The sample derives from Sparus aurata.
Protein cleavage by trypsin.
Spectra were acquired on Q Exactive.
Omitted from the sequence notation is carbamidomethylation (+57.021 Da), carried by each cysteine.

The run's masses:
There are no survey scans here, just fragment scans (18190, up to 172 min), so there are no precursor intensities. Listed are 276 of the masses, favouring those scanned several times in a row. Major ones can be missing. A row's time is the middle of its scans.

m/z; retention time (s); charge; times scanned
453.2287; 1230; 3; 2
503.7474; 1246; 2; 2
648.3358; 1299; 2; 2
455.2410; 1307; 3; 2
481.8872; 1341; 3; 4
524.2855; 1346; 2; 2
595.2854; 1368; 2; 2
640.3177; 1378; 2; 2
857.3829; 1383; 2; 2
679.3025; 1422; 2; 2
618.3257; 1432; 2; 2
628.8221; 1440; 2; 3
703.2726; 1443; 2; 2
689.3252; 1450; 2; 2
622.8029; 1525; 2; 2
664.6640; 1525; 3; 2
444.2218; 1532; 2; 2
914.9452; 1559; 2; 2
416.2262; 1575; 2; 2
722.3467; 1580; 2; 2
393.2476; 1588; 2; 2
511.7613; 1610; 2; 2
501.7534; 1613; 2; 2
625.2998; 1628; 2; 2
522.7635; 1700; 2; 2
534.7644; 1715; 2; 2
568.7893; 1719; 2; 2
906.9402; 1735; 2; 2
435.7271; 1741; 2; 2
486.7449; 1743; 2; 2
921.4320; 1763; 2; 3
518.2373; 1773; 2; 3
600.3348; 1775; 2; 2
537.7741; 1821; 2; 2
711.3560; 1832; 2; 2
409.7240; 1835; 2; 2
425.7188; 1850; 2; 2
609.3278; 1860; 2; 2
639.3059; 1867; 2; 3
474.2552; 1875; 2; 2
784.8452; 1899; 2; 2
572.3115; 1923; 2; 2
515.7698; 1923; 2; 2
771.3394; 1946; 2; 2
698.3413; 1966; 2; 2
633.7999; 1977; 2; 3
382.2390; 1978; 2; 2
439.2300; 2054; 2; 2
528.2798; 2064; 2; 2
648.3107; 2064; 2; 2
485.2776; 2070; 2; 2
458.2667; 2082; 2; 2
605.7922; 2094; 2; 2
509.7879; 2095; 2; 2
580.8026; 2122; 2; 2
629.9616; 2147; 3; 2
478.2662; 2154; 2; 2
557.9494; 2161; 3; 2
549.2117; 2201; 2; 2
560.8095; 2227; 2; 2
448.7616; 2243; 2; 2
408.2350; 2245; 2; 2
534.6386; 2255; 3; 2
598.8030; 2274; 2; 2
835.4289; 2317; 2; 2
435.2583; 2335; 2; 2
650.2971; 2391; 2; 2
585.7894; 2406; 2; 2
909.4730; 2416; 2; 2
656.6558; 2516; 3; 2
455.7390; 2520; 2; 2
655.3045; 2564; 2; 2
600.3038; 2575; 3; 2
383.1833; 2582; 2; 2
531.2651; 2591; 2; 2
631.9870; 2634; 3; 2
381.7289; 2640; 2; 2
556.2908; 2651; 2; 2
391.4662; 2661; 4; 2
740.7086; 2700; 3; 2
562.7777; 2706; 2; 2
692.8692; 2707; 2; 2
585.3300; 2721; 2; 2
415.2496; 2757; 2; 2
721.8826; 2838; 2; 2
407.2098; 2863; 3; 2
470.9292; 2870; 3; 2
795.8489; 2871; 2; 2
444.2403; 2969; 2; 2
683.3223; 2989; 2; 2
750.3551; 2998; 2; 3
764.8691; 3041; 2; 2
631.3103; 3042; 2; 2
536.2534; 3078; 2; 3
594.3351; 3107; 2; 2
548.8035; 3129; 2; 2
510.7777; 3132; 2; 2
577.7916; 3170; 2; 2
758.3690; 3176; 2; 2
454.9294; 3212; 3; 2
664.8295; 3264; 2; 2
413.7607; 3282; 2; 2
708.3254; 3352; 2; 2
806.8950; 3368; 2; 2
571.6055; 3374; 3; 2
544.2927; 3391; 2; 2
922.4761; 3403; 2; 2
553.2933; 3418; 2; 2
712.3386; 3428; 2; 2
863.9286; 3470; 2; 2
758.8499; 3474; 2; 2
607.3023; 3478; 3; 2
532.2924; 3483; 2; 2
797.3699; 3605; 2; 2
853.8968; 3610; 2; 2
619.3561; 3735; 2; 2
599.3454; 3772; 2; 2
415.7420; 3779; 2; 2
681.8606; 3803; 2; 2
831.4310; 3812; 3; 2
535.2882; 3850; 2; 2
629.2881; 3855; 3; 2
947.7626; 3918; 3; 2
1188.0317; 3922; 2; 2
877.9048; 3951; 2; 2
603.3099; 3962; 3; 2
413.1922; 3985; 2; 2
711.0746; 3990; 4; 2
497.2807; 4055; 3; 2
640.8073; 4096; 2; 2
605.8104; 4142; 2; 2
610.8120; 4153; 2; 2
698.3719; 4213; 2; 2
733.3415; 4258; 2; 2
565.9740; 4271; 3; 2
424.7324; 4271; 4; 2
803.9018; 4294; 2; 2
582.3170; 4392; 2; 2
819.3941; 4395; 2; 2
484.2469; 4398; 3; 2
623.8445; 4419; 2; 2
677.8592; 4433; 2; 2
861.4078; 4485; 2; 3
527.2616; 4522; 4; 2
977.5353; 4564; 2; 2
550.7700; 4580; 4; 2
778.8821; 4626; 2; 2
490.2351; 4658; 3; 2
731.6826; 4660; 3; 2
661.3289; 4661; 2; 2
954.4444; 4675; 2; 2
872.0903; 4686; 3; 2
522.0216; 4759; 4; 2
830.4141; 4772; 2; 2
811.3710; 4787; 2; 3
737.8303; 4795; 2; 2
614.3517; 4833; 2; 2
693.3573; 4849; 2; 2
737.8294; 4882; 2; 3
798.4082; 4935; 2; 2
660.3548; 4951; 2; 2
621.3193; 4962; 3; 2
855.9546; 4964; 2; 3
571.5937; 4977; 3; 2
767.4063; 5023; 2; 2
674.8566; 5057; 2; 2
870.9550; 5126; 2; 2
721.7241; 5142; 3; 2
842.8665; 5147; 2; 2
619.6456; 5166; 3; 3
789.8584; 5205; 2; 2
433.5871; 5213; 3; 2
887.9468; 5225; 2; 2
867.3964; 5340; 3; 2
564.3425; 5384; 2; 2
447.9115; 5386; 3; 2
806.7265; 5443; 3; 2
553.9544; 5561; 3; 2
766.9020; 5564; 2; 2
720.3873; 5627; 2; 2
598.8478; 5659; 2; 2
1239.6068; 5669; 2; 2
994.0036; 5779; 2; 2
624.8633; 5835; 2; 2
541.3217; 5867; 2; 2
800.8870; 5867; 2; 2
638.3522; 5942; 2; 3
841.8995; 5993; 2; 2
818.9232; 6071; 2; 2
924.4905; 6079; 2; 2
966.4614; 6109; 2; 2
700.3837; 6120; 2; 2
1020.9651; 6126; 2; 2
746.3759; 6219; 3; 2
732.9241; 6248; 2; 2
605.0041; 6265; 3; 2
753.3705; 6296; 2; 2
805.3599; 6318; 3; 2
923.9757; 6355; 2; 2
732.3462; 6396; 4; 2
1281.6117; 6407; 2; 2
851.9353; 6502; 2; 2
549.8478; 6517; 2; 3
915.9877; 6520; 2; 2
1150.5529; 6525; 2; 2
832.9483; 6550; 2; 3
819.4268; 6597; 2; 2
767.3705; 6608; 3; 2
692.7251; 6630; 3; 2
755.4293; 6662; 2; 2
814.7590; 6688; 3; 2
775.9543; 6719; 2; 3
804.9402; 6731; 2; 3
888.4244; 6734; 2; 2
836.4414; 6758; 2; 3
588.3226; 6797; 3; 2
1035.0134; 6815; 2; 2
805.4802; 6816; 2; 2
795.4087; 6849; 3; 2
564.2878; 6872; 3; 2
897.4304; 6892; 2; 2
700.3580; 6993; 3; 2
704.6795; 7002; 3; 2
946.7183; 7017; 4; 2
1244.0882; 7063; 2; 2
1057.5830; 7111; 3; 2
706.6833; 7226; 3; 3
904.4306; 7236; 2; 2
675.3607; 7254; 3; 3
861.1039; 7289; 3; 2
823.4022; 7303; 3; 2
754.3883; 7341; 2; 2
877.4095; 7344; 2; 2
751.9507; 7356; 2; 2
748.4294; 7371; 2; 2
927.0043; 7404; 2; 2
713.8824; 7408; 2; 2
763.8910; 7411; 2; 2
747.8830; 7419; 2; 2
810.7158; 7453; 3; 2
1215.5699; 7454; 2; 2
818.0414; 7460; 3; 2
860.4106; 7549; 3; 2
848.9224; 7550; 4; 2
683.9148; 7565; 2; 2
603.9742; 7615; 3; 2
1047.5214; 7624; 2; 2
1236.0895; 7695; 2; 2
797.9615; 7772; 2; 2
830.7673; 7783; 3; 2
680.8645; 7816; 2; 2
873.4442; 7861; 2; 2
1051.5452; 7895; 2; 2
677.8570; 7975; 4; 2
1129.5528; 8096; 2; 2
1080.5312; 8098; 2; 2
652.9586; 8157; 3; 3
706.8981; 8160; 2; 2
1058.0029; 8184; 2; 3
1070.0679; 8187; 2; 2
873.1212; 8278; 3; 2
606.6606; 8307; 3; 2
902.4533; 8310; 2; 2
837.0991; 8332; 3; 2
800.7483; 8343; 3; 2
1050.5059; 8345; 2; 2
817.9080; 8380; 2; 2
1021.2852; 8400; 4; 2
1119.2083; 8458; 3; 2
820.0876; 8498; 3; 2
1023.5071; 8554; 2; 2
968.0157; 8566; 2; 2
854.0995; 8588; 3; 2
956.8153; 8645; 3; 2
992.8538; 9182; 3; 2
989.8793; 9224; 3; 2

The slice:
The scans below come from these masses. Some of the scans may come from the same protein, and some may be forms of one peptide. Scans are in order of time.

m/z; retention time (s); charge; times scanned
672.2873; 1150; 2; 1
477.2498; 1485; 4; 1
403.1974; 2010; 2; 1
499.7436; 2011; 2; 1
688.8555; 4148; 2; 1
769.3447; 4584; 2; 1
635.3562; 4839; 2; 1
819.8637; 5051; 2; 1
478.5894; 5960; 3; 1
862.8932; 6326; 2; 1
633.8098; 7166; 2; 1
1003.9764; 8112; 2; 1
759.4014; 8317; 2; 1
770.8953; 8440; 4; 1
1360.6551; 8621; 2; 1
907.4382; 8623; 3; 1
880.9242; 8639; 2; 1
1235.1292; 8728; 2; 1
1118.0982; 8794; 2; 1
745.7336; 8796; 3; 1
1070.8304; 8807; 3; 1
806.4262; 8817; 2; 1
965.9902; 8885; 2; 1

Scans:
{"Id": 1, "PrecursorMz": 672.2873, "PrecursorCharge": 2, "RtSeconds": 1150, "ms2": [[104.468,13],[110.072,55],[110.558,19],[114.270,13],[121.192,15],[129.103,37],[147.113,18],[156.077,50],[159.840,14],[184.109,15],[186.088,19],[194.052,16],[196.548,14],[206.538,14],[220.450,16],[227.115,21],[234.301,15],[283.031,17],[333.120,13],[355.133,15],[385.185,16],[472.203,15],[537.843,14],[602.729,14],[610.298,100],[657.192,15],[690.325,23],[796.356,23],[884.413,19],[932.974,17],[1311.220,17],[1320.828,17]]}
Candidate: ANNTM[Oxidation]ADPQSAAH
P(correct): 99%
Protein: non-specific serine/threonine protein kinase (MAPKAPK2, A0A671UNR9)
Fragment assignments: 110.072 -> Imm-H, 156.077 -> y1, 186.088 -> b2, 227.115 -> y2, 385.185 -> y4, 472.203 -> y9^2, 610.298 -> y6, 796.356 -> y8

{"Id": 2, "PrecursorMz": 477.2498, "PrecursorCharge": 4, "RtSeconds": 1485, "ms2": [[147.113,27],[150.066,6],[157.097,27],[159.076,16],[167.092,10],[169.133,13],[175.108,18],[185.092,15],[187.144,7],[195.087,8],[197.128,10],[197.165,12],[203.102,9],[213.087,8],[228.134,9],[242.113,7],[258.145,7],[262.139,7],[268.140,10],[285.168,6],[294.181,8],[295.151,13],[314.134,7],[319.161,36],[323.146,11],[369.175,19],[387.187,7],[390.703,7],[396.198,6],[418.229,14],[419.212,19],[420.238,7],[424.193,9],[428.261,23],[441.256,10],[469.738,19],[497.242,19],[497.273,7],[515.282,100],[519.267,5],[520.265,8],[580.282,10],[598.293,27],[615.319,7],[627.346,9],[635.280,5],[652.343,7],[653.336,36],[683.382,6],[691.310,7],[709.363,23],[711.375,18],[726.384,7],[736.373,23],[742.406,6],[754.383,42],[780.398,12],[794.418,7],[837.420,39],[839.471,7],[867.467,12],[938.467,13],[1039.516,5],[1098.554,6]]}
Candidate: GVQRPDTLTTGAGHPVGDK
P(correct): 99%
Protein: Catalase (CAT, M9P0A8)
Fragment assignments: 147.113 -> y1, 157.097 -> b2, 159.076 -> int TG, 167.092 -> int GH-CO, 169.133 -> int PV-CO, 175.108 -> int TT-CO, 185.092 -> int PD-CO, 195.087 -> int GH, 197.128 -> int PV, 203.102 -> int TT, 213.087 -> int PD, 228.134 -> int VQ, 258.145 -> y5^2, 262.139 -> y2, 285.168 -> int QR, 314.134 -> int PDT, 319.161 -> y3, 323.146 -> int GAGH, 369.175 -> int PVGD, 390.703 -> y8^2, 418.229 -> y4, 419.212 -> y9^2, 441.256 -> b4, 469.738 -> y10^2, 497.273 -> y5-H2O, 515.282 -> y5, 520.265 -> y11^2, 652.343 -> y6, 653.336 -> b6, 709.363 -> y7, 726.384 -> a7, 736.373 -> b7-H2O, 754.383 -> b7, 780.398 -> y8, 794.418 -> b16^2, 837.420 -> y9, 839.471 -> a8, 867.467 -> b8, 938.467 -> y10, 1039.516 -> y11

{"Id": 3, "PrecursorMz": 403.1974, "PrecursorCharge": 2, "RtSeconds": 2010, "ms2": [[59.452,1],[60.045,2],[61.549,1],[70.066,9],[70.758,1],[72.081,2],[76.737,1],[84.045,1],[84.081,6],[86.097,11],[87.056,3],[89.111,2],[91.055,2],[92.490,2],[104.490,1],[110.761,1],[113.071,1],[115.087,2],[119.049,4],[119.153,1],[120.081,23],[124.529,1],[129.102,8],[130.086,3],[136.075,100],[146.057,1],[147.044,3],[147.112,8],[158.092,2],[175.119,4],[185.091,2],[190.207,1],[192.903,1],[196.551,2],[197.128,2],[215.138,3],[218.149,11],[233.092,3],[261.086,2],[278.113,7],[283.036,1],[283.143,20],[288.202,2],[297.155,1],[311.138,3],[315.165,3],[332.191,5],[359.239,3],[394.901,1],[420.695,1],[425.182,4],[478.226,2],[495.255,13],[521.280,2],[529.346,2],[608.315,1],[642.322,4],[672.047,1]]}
Candidate: no reliable match

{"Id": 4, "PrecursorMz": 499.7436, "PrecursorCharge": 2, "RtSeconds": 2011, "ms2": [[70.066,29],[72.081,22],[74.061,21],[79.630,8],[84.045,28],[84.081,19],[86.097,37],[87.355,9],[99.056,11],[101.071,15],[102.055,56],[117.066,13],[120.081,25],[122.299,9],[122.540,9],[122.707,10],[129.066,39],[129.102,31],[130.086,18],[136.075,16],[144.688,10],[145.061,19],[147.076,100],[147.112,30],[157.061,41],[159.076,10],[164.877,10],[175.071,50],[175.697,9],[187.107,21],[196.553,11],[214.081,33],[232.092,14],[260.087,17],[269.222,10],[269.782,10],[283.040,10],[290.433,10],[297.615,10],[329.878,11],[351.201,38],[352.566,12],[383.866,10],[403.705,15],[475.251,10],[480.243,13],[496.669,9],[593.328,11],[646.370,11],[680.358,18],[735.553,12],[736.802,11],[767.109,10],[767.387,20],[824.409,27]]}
Candidate: SSGSSLEGFK
P(correct): 99%
Protein: Sterol carrier protein 2 (SCP2, A0A671V0N2)
Fragment assignments: 84.045 -> Imm-E-H2O, 84.081 -> Imm-K-NH3, 86.097 -> Imm-L/I, 102.055 -> Imm-E, 117.066 -> int SG-CO, 120.081 -> Imm-F, 129.102 -> y1-H2O, 130.086 -> y1-NH3, 145.061 -> int SG, 147.076 -> a2, 147.112 -> y1, 157.061 -> b2-H2O, 175.071 -> b2, 214.081 -> b3-H2O, 232.092 -> b3, 351.201 -> y3, 403.705 -> y8-H2O^2, 480.243 -> y4, 593.328 -> y5, 680.358 -> y6, 767.387 -> y7, 824.409 -> y8

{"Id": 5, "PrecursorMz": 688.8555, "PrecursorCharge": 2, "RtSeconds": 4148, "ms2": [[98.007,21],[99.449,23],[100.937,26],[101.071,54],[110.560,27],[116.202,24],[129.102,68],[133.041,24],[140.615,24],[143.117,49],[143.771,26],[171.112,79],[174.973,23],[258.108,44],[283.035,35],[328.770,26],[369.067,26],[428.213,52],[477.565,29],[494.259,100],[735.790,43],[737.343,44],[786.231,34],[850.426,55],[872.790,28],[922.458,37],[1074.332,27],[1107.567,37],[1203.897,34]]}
Candidate: GIQEVLNEPSYK
P(correct): 90%
Protein: Uncharacterized protein (A0A671VJU6)
Fragment assignments: 101.071 -> Imm-Q, 129.102 -> y1-H2O, 143.117 -> a2, 171.112 -> b2, 428.213 -> b4, 494.259 -> y4, 737.343 -> y6, 850.426 -> y7

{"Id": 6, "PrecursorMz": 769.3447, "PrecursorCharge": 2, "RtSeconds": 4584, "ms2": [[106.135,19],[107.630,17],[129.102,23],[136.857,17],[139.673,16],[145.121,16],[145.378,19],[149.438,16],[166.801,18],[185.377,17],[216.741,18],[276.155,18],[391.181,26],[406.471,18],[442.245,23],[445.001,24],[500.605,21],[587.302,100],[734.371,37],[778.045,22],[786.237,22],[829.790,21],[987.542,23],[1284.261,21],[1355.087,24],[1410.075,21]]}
Candidate: ADQDTCLFPVDEK
P(correct): 90%
Protein: glutamine--fructose-6-phosphate transaminase (isomerizing) (GFPT1, A0A671UJ77)
Fragment assignments: 129.102 -> y1-H2O, 276.155 -> y2, 391.181 -> y3, 587.302 -> y5, 734.371 -> y6

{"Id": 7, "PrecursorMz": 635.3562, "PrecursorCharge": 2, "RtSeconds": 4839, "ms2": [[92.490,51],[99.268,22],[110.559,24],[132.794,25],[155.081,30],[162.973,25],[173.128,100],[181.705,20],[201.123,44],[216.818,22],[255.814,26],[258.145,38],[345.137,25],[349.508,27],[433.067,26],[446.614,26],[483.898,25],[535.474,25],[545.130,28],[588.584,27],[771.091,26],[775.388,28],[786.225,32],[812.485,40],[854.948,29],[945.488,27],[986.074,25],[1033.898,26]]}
Candidate: SLGAEPLEVNLK
P(correct): 90%
Protein: NAD(P) transhydrogenase, mitochondrial (NNT, A0A671Y162)
Fragment assignments: 173.128 -> a2, 201.123 -> b2, 258.145 -> b3, 812.485 -> y7

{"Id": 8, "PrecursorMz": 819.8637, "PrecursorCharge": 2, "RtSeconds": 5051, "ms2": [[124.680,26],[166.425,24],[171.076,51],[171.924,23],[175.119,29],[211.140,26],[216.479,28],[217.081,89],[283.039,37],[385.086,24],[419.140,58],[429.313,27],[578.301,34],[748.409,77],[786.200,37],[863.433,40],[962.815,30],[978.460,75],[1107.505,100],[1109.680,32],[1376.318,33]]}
Candidate: TDSDIEDDGLAANFR
P(correct): 99%
Protein: acetyl-CoA carboxylase (ACACA, A0A671USZ3)
Fragment assignments: 175.119 -> y1, 217.081 -> b2, 419.140 -> b4, 578.301 -> y5, 748.409 -> y7, 863.433 -> y8, 978.460 -> y9, 1107.505 -> y10

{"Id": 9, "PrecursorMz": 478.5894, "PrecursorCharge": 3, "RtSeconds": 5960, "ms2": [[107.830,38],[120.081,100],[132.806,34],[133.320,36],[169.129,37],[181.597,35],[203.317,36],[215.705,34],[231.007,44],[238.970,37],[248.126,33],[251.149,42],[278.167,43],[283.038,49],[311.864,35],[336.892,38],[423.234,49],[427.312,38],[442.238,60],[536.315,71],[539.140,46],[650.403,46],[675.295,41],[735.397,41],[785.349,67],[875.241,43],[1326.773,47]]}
Candidate: LHTGNFDILTFR
P(correct): 90%
Protein: Alanine--glyoxylate aminotransferase 2, mitochondrial (AGXT2, A0A671W0F8)
Fragment assignments: 120.081 -> Imm-F, 251.149 -> b2, 423.234 -> y3, 536.315 -> y4, 785.349 -> b7

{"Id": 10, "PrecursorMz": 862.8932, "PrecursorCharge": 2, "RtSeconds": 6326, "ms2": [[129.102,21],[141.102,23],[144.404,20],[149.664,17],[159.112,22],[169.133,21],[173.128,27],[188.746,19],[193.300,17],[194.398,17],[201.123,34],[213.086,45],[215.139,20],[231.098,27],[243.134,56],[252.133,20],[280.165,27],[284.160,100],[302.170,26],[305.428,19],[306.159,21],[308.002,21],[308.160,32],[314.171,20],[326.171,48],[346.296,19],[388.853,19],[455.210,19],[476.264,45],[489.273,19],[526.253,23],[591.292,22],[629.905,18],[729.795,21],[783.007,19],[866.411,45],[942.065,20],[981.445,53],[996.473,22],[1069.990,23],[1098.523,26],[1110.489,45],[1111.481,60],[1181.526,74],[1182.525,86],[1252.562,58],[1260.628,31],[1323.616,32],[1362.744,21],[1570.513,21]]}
Candidate: ETLEAAEDFQDAVMR
P(correct): 99%
Protein: N-acylethanolamine-hydrolyzing acid amidase (LOC115582598, A0A671X4U9)
Fragment assignments: 213.086 -> b2-H2O, 231.098 -> b2, 306.159 -> y2, 314.171 -> int LEA, 326.171 -> b3-H2O, 455.210 -> b4-H2O, 476.264 -> y4, 526.253 -> b5-H2O, 591.292 -> y5, 866.411 -> y7, 981.445 -> y8, 1110.489 -> y9, 1181.526 -> y10, 1182.525 -> y10 13C, 1252.562 -> y11

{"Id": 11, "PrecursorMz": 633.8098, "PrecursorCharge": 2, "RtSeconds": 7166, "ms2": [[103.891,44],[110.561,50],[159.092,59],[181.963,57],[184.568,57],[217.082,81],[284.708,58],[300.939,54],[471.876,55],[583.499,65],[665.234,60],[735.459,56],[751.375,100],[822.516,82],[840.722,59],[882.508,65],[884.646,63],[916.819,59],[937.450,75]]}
Candidate: TDIWSEFVNR
P(correct): 90%
Protein: long-chain-fatty-acid--CoA ligase (zgc:101540, A0A671VW23)
Fragment assignments: 159.092 -> Imm-W, 217.082 -> b2, 751.375 -> y6, 937.450 -> y7

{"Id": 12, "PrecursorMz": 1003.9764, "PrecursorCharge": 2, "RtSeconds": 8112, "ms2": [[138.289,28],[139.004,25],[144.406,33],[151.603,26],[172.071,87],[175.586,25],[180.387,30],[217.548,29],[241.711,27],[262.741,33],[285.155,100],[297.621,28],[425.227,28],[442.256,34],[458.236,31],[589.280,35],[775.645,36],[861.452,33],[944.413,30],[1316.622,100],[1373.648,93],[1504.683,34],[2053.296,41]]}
Candidate: NGIAFMGPPSQAMWSLGDK
P(correct): 90%
Protein: acetyl-CoA carboxylase (ACACA, A0A671USZ3)
Fragment assignments: 172.071 -> b2, 285.155 -> b3, 1316.622 -> y12, 1373.648 -> y13, 1504.683 -> y14

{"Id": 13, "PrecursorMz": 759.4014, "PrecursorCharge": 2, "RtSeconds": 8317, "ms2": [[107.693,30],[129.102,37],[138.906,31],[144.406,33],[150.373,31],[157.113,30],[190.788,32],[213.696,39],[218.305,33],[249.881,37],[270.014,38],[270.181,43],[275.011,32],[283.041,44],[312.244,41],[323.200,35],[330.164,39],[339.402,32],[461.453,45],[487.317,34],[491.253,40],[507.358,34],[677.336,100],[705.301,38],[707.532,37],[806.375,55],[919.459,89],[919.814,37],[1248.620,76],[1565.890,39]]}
Candidate: GVITDILEWQTSR
P(correct): 90%
Protein: acetyl-CoA carboxylase (ACACA, A0A671USZ3)
Fragment assignments: 129.102 -> a2, 270.181 -> b3, 330.164 -> int ITD, 491.253 -> y4, 677.336 -> y5, 806.375 -> y6, 919.459 -> y7, 1248.620 -> y10

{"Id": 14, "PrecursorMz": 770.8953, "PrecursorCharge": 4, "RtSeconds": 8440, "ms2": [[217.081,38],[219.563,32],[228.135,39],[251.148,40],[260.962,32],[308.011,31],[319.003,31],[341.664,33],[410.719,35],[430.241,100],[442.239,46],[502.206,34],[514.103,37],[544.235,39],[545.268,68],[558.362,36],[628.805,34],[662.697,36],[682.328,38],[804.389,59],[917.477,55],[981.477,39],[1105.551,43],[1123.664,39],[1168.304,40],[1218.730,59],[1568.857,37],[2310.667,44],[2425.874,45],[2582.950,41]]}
Candidate: EREEFLLPIYHQVAVQFADLHDTPGR
P(correct): 90%
Protein: acetyl-CoA carboxylase (ACACA, A0A671USZ3)
Fragment assignments: 341.664 -> y6^2, 430.241 -> y4, 544.235 -> b4, 545.268 -> y5, 628.805 -> y11^2, 682.328 -> y6, 804.389 -> b6, 917.477 -> b7, 981.477 -> y9

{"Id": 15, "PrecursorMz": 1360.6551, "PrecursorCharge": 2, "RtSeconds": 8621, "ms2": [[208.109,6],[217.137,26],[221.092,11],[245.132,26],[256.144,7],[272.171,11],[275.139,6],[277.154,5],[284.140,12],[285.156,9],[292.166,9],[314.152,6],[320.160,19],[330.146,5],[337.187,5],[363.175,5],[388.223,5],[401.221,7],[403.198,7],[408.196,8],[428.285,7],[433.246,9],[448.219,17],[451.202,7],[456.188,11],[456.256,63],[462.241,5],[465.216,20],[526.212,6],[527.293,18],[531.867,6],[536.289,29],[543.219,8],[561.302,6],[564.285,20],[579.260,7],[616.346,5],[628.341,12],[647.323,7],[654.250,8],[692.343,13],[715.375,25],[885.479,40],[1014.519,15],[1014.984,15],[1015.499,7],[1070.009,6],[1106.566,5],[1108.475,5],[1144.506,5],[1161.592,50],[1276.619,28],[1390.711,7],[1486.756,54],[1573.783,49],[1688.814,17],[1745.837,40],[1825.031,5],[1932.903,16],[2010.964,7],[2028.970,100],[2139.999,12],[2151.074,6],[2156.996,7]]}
Candidate: MLYGVQPWGDSPIDFEGLSTAPSPR
P(correct): 99%
Protein: acetyl-CoA carboxylase (ACACA, A0A671USZ3)
Fragment assignments: 217.137 -> a2, 221.092 -> int YG, 245.132 -> b2, 256.144 -> int PW-CO, 272.171 -> y2, 277.154 -> int LY, 284.140 -> int PW, 285.156 -> int GVQ, 320.160 -> int YGV, 408.196 -> b3, 433.246 -> int LYGV, 448.219 -> int YGVQ, 456.188 -> int PWGD, 456.256 -> y4, 465.216 -> b4, 527.293 -> y5, 536.289 -> a5, 543.219 -> int PWGDS, 564.285 -> b5, 628.341 -> y6, 692.343 -> b6, 715.375 -> y7, 885.479 -> y9, 1014.519 -> y10, 1014.984 -> y19^2, 1070.009 -> y20-H2O^2, 1161.592 -> y11, 1276.619 -> y12, 1486.756 -> y14, 1573.783 -> y15, 1688.814 -> y16, 1745.837 -> y17, 2010.964 -> y19-H2O, 2028.970 -> y19, 2139.999 -> y20-NH3

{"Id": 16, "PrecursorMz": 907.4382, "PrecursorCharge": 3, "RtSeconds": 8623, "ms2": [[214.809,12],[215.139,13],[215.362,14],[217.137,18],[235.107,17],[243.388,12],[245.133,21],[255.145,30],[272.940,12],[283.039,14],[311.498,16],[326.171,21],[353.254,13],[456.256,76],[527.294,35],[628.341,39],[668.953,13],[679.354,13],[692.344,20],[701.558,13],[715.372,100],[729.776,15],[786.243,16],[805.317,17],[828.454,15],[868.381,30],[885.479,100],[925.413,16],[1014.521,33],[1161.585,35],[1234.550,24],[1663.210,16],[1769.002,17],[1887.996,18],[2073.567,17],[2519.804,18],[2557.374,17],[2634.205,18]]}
The same neutral mass as scan 15, at another charge and at about the same time. The peaks in common include scan 15's b6, y4, y5, y6, y7, y9, y10 and y11.
Candidate: MLYGVQPWGDSPIDFEGLSTAPSPR
P(correct): 90%
Protein: acetyl-CoA carboxylase (ACACA, A0A671USZ3)
Fragment assignments: 217.137 -> a2, 245.133 -> b2, 255.145 -> y2-NH3, 326.171 -> int PID, 456.256 -> y4, 527.294 -> y5, 628.341 -> y6, 692.344 -> b6, 715.372 -> y7, 828.454 -> y8, 885.479 -> y9, 1014.521 -> y10, 1161.585 -> y11, 1234.550 -> b11

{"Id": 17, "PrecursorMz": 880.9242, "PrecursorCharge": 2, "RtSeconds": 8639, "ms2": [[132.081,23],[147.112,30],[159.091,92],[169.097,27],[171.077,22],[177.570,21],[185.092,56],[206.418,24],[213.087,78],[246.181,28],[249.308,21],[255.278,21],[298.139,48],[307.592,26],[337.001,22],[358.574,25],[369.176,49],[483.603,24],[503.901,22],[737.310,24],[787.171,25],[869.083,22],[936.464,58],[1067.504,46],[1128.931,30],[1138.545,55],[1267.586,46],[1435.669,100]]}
Candidate: DPLPAEAMGEIFEDVK
P(correct): 99%
Protein: Alanine--glyoxylate aminotransferase 2, mitochondrial (AGXT2, A0A671W0F8)
Fragment assignments: 147.112 -> y1, 169.097 -> int PA, 185.092 -> a2, 213.087 -> b2, 246.181 -> y2, 298.139 -> int PAE, 369.176 -> int PAEA, 936.464 -> y8, 1067.504 -> y9, 1138.545 -> y10, 1267.586 -> y11, 1435.669 -> y13

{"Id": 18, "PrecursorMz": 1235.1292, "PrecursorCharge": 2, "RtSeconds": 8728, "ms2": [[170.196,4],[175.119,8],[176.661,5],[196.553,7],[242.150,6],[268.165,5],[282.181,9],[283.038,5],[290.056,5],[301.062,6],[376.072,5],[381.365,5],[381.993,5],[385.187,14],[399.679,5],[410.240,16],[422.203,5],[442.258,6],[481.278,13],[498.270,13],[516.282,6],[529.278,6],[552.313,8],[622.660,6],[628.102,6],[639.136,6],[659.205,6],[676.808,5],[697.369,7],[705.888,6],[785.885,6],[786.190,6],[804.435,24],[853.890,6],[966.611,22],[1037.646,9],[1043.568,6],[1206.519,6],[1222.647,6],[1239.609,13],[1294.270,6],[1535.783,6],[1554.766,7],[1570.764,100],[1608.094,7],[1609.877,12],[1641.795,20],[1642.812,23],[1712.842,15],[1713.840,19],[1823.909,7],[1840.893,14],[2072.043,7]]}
Candidate: ISFPAIQAAPSFSNSFPQIFGSR
P(correct): 90%
Protein: Tryptophan--tRNA ligase, cytoplasmic (WARS1, A0A671TUY3)
Fragment assignments: 175.119 -> y1, 282.181 -> int PAI, 410.240 -> int PAIQ, 481.278 -> int PAIQA, 498.270 -> b5-H2O, 516.282 -> b5, 552.313 -> int PAIQAA, 785.885 -> y14^2, 804.435 -> y7, 1239.609 -> y11, 1570.764 -> y14, 1641.795 -> y15, 1642.812 -> y15 13C, 1712.842 -> y16, 1713.840 -> y16 13C, 1840.893 -> y17

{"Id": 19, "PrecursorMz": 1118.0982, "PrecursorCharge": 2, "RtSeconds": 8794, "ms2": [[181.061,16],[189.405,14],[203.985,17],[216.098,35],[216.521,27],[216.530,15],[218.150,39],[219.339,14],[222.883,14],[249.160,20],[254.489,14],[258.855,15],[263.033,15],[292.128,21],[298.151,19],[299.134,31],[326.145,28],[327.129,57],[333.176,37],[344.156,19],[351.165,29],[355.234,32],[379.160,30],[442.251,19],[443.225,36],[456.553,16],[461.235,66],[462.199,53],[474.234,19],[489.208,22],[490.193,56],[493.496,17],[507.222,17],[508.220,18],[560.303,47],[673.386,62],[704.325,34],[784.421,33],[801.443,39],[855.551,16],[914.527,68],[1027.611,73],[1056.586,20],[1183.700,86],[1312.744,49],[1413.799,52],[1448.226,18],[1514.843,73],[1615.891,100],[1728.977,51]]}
Candidate: QSGAYLTTTEGVLLQLVQDAK
P(correct): 99%
Protein: Isochorismatase domain containing 2 (ISOC2, A0A671W7Y1)
Fragment assignments: 216.098 -> b2, 218.150 -> y2, 292.128 -> int GAY, 326.145 -> b4-H2O, 327.129 -> b4-NH3, 333.176 -> y3, 344.156 -> b4, 355.234 -> int LLQ, 379.160 -> int SGAY, 443.225 -> y4-H2O, 461.235 -> y4, 489.208 -> b5-H2O, 490.193 -> b5-NH3, 507.222 -> b5, 560.303 -> y5, 673.386 -> y6, 704.325 -> b7-NH3, 784.421 -> y7-NH3, 801.443 -> y7, 914.527 -> y8, 1027.611 -> y9, 1183.700 -> y11, 1312.744 -> y12, 1413.799 -> y13, 1514.843 -> y14, 1615.891 -> y15, 1728.977 -> y16

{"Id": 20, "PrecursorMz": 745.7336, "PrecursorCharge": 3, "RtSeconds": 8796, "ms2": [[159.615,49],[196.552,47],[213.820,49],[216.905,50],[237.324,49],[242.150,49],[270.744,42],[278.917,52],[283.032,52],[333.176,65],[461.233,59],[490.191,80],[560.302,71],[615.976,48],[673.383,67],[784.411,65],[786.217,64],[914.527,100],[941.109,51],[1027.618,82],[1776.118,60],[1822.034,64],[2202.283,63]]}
Same neutral mass as scan 19, in a different charge state and at about the same time. The peaks in common include that scan's y3, y4, y5, y6, y8 and y9.
Candidate: QSGAYLTTTEGVLLQLVQDAK
P(correct): 90%
Protein: Isochorismatase domain containing 2 (ISOC2, A0A671W7Y1)
Fragment assignments: 242.150 -> int LQ, 333.176 -> y3, 461.233 -> y4, 490.191 -> b5-NH3, 560.302 -> y5, 673.383 -> y6, 784.411 -> y7-NH3, 914.527 -> y8, 1027.618 -> y9

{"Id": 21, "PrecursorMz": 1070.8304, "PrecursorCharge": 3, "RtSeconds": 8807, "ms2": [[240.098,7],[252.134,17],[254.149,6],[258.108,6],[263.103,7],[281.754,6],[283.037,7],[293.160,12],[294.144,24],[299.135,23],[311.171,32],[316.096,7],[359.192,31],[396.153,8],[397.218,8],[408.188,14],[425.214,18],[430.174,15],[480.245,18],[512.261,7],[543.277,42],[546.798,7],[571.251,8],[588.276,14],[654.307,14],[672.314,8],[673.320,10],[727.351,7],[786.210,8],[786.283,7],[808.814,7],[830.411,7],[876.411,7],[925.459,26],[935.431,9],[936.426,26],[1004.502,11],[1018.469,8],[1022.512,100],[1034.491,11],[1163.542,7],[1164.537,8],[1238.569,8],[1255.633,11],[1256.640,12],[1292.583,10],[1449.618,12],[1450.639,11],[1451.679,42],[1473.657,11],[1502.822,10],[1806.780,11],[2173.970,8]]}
Candidate: NPVNYFAEVEQLAFDPSNMPPGVEPSPDK plus a sodium ion in place of a proton (+21.982 Da), site not determined
P(correct): 90%
Protein: Catalase (CAT, M9P0A8)
Fragment assignments: 240.098 -> int EQ-H2O, 252.134 -> int PPG, 254.149 -> int PGV, 258.108 -> int EQ, 293.160 -> b3-H2O, 294.144 -> b3-NH3, 299.135 -> int PSN, 311.171 -> b3, 359.192 -> y3, 397.218 -> a4, 408.188 -> b4-NH3, 425.214 -> b4, 430.174 -> int PSNM, 480.245 -> int PPGVE, 543.277 -> y5, 571.251 -> b5-NH3, 588.276 -> b5, 654.307 -> y6-H2O, 672.314 -> y6, 925.459 -> y9, 935.431 -> b8, 1004.502 -> y10-H2O, 1022.512 -> y10, 1034.491 -> b9, 1163.542 -> b10, 1164.537 -> b10 13C, 1238.569 -> y23^2, 1450.639 -> y26^2, 1451.679 -> y14, 1806.780 -> y17

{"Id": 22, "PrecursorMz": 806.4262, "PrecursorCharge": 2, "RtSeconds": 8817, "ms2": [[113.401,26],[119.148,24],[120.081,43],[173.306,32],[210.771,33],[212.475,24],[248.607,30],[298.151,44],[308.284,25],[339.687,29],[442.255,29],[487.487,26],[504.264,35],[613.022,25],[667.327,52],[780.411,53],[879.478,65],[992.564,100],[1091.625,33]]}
Candidate: GMGGAFVLVLYDELK
P(correct): 55%
Also possible: GMGGAFVLVLYDEIK [30%]
Mass alone cannot separate the I and L versions.
Protein: ADP/ATP translocase (si:dkey-251i10.1, A0A671YVT8)
Fragment assignments for the first candidate: 120.081 -> Imm-F, 504.264 -> y4, 667.327 -> y5, 780.411 -> y6, 879.478 -> y7, 992.564 -> y8, 1091.625 -> y9

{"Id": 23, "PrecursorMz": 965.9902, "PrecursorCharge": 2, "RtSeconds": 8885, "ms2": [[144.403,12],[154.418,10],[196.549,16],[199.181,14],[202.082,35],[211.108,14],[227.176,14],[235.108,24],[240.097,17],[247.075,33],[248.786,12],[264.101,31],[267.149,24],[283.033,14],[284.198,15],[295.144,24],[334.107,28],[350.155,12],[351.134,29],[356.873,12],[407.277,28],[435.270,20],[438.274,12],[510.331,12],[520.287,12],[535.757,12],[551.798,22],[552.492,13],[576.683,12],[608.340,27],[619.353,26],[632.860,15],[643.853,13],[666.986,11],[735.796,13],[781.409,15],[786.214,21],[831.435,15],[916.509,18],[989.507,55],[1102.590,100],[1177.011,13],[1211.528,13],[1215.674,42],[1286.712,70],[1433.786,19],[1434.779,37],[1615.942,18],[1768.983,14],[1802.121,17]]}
Candidate: LLAHPSPDTGLLAFFSNM
P(correct): 99%
Protein: Isochorismatase domain containing 2 (ISOC2, A0A671W7Y1)
Fragment assignments: 199.181 -> a2, 202.082 -> int SN, 227.176 -> b2, 235.108 -> int FS, 247.075 -> y2-NH3, 264.101 -> y2, 267.149 -> int FF-CO, 284.198 -> int GLL, 295.144 -> int FF, 334.107 -> y3-NH3, 351.134 -> y3, 407.277 -> a4, 435.270 -> b4, 551.798 -> b11^2, 608.340 -> b12^2, 619.353 -> b6, 643.853 -> b13^2, 831.435 -> b8, 989.507 -> b10, 1102.590 -> b11, 1215.674 -> b12, 1286.712 -> b13, 1433.786 -> b14

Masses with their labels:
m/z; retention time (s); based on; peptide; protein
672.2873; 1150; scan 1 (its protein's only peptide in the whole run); ANNTM[Oxidation]ADPQSAAH; MAPKAPK2 (rests on one peptide)
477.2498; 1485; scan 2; GVQRPDTLTTGAGHPVGDK; CAT
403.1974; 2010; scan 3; unknown; -
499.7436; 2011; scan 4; SSGSSLEGFK; SCP2
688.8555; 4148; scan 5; GIQEVLNEPSYK; Uncharacterized protein (A0A671VJU6)
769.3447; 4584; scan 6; ADQDTCLFPVDEK; GFPT1
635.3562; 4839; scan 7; SLGAEPLEVNLK; NNT
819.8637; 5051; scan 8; TDSDIEDDGLAANFR; ACACA
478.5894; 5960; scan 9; LHTGNFDILTFR; AGXT2
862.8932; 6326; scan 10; ETLEAAEDFQDAVMR; N-acylethanolamine-hydrolyzing acid amidase (A0A671X4U9)
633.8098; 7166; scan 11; TDIWSEFVNR; long-chain-fatty-acid--CoA ligase (A0A671VW23)
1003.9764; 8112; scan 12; NGIAFMGPPSQAMWSLGDK; ACACA
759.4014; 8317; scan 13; GVITDILEWQTSR; ACACA
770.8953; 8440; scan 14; EREEFLLPIYHQVAVQFADLHDTPGR; ACACA
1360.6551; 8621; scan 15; MLYGVQPWGDSPIDFEGLSTAPSPR; ACACA
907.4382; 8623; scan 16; MLYGVQPWGDSPIDFEGLSTAPSPR; ACACA
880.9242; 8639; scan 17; DPLPAEAMGEIFEDVK; AGXT2
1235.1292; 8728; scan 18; ISFPAIQAAPSFSNSFPQIFGSR; WARS1
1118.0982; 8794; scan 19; QSGAYLTTTEGVLLQLVQDAK; ISOC2
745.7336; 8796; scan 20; QSGAYLTTTEGVLLQLVQDAK; ISOC2
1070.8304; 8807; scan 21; NPVNYFAEVEQLAFDPSNMPPGVEPSPDK, carrying a sodium ion in place of a proton (+21.982 Da) at an undetermined site; CAT
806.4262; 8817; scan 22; GMGGAFVLVLYDELK (I or L uncertain); si:dkey-251i10.1
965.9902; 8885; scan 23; LLAHPSPDTGLLAFFSNM; ISOC2

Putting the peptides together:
- Scans 2 and 21: 2 peptides of Catalase (CAT, M9P0A8). These scans cover residues 20-38 and 321-349 of its 529 residues.
- Scans 8, 12, 13, 14, 15 and 16: 5 peptides of acetyl-CoA carboxylase (ACACA, A0A671USZ3). These scans cover residues 214-232, 467-491, 1286-1300, 2147-2172 and 2177-2189 of its 2324 residues.
- Scans 9 and 17: 2 peptides of Alanine--glyoxylate aminotransferase 2, mitochondrial (AGXT2, A0A671W0F8). These scans cover residues 188-199 and 454-469 of its 516 residues.
- Scans 19, 20 and 23: 2 peptides of Isochorismatase domain containing 2 (ISOC2, A0A671W7Y1). These scans cover residues 150-170 and 180-197 of its 197 residues.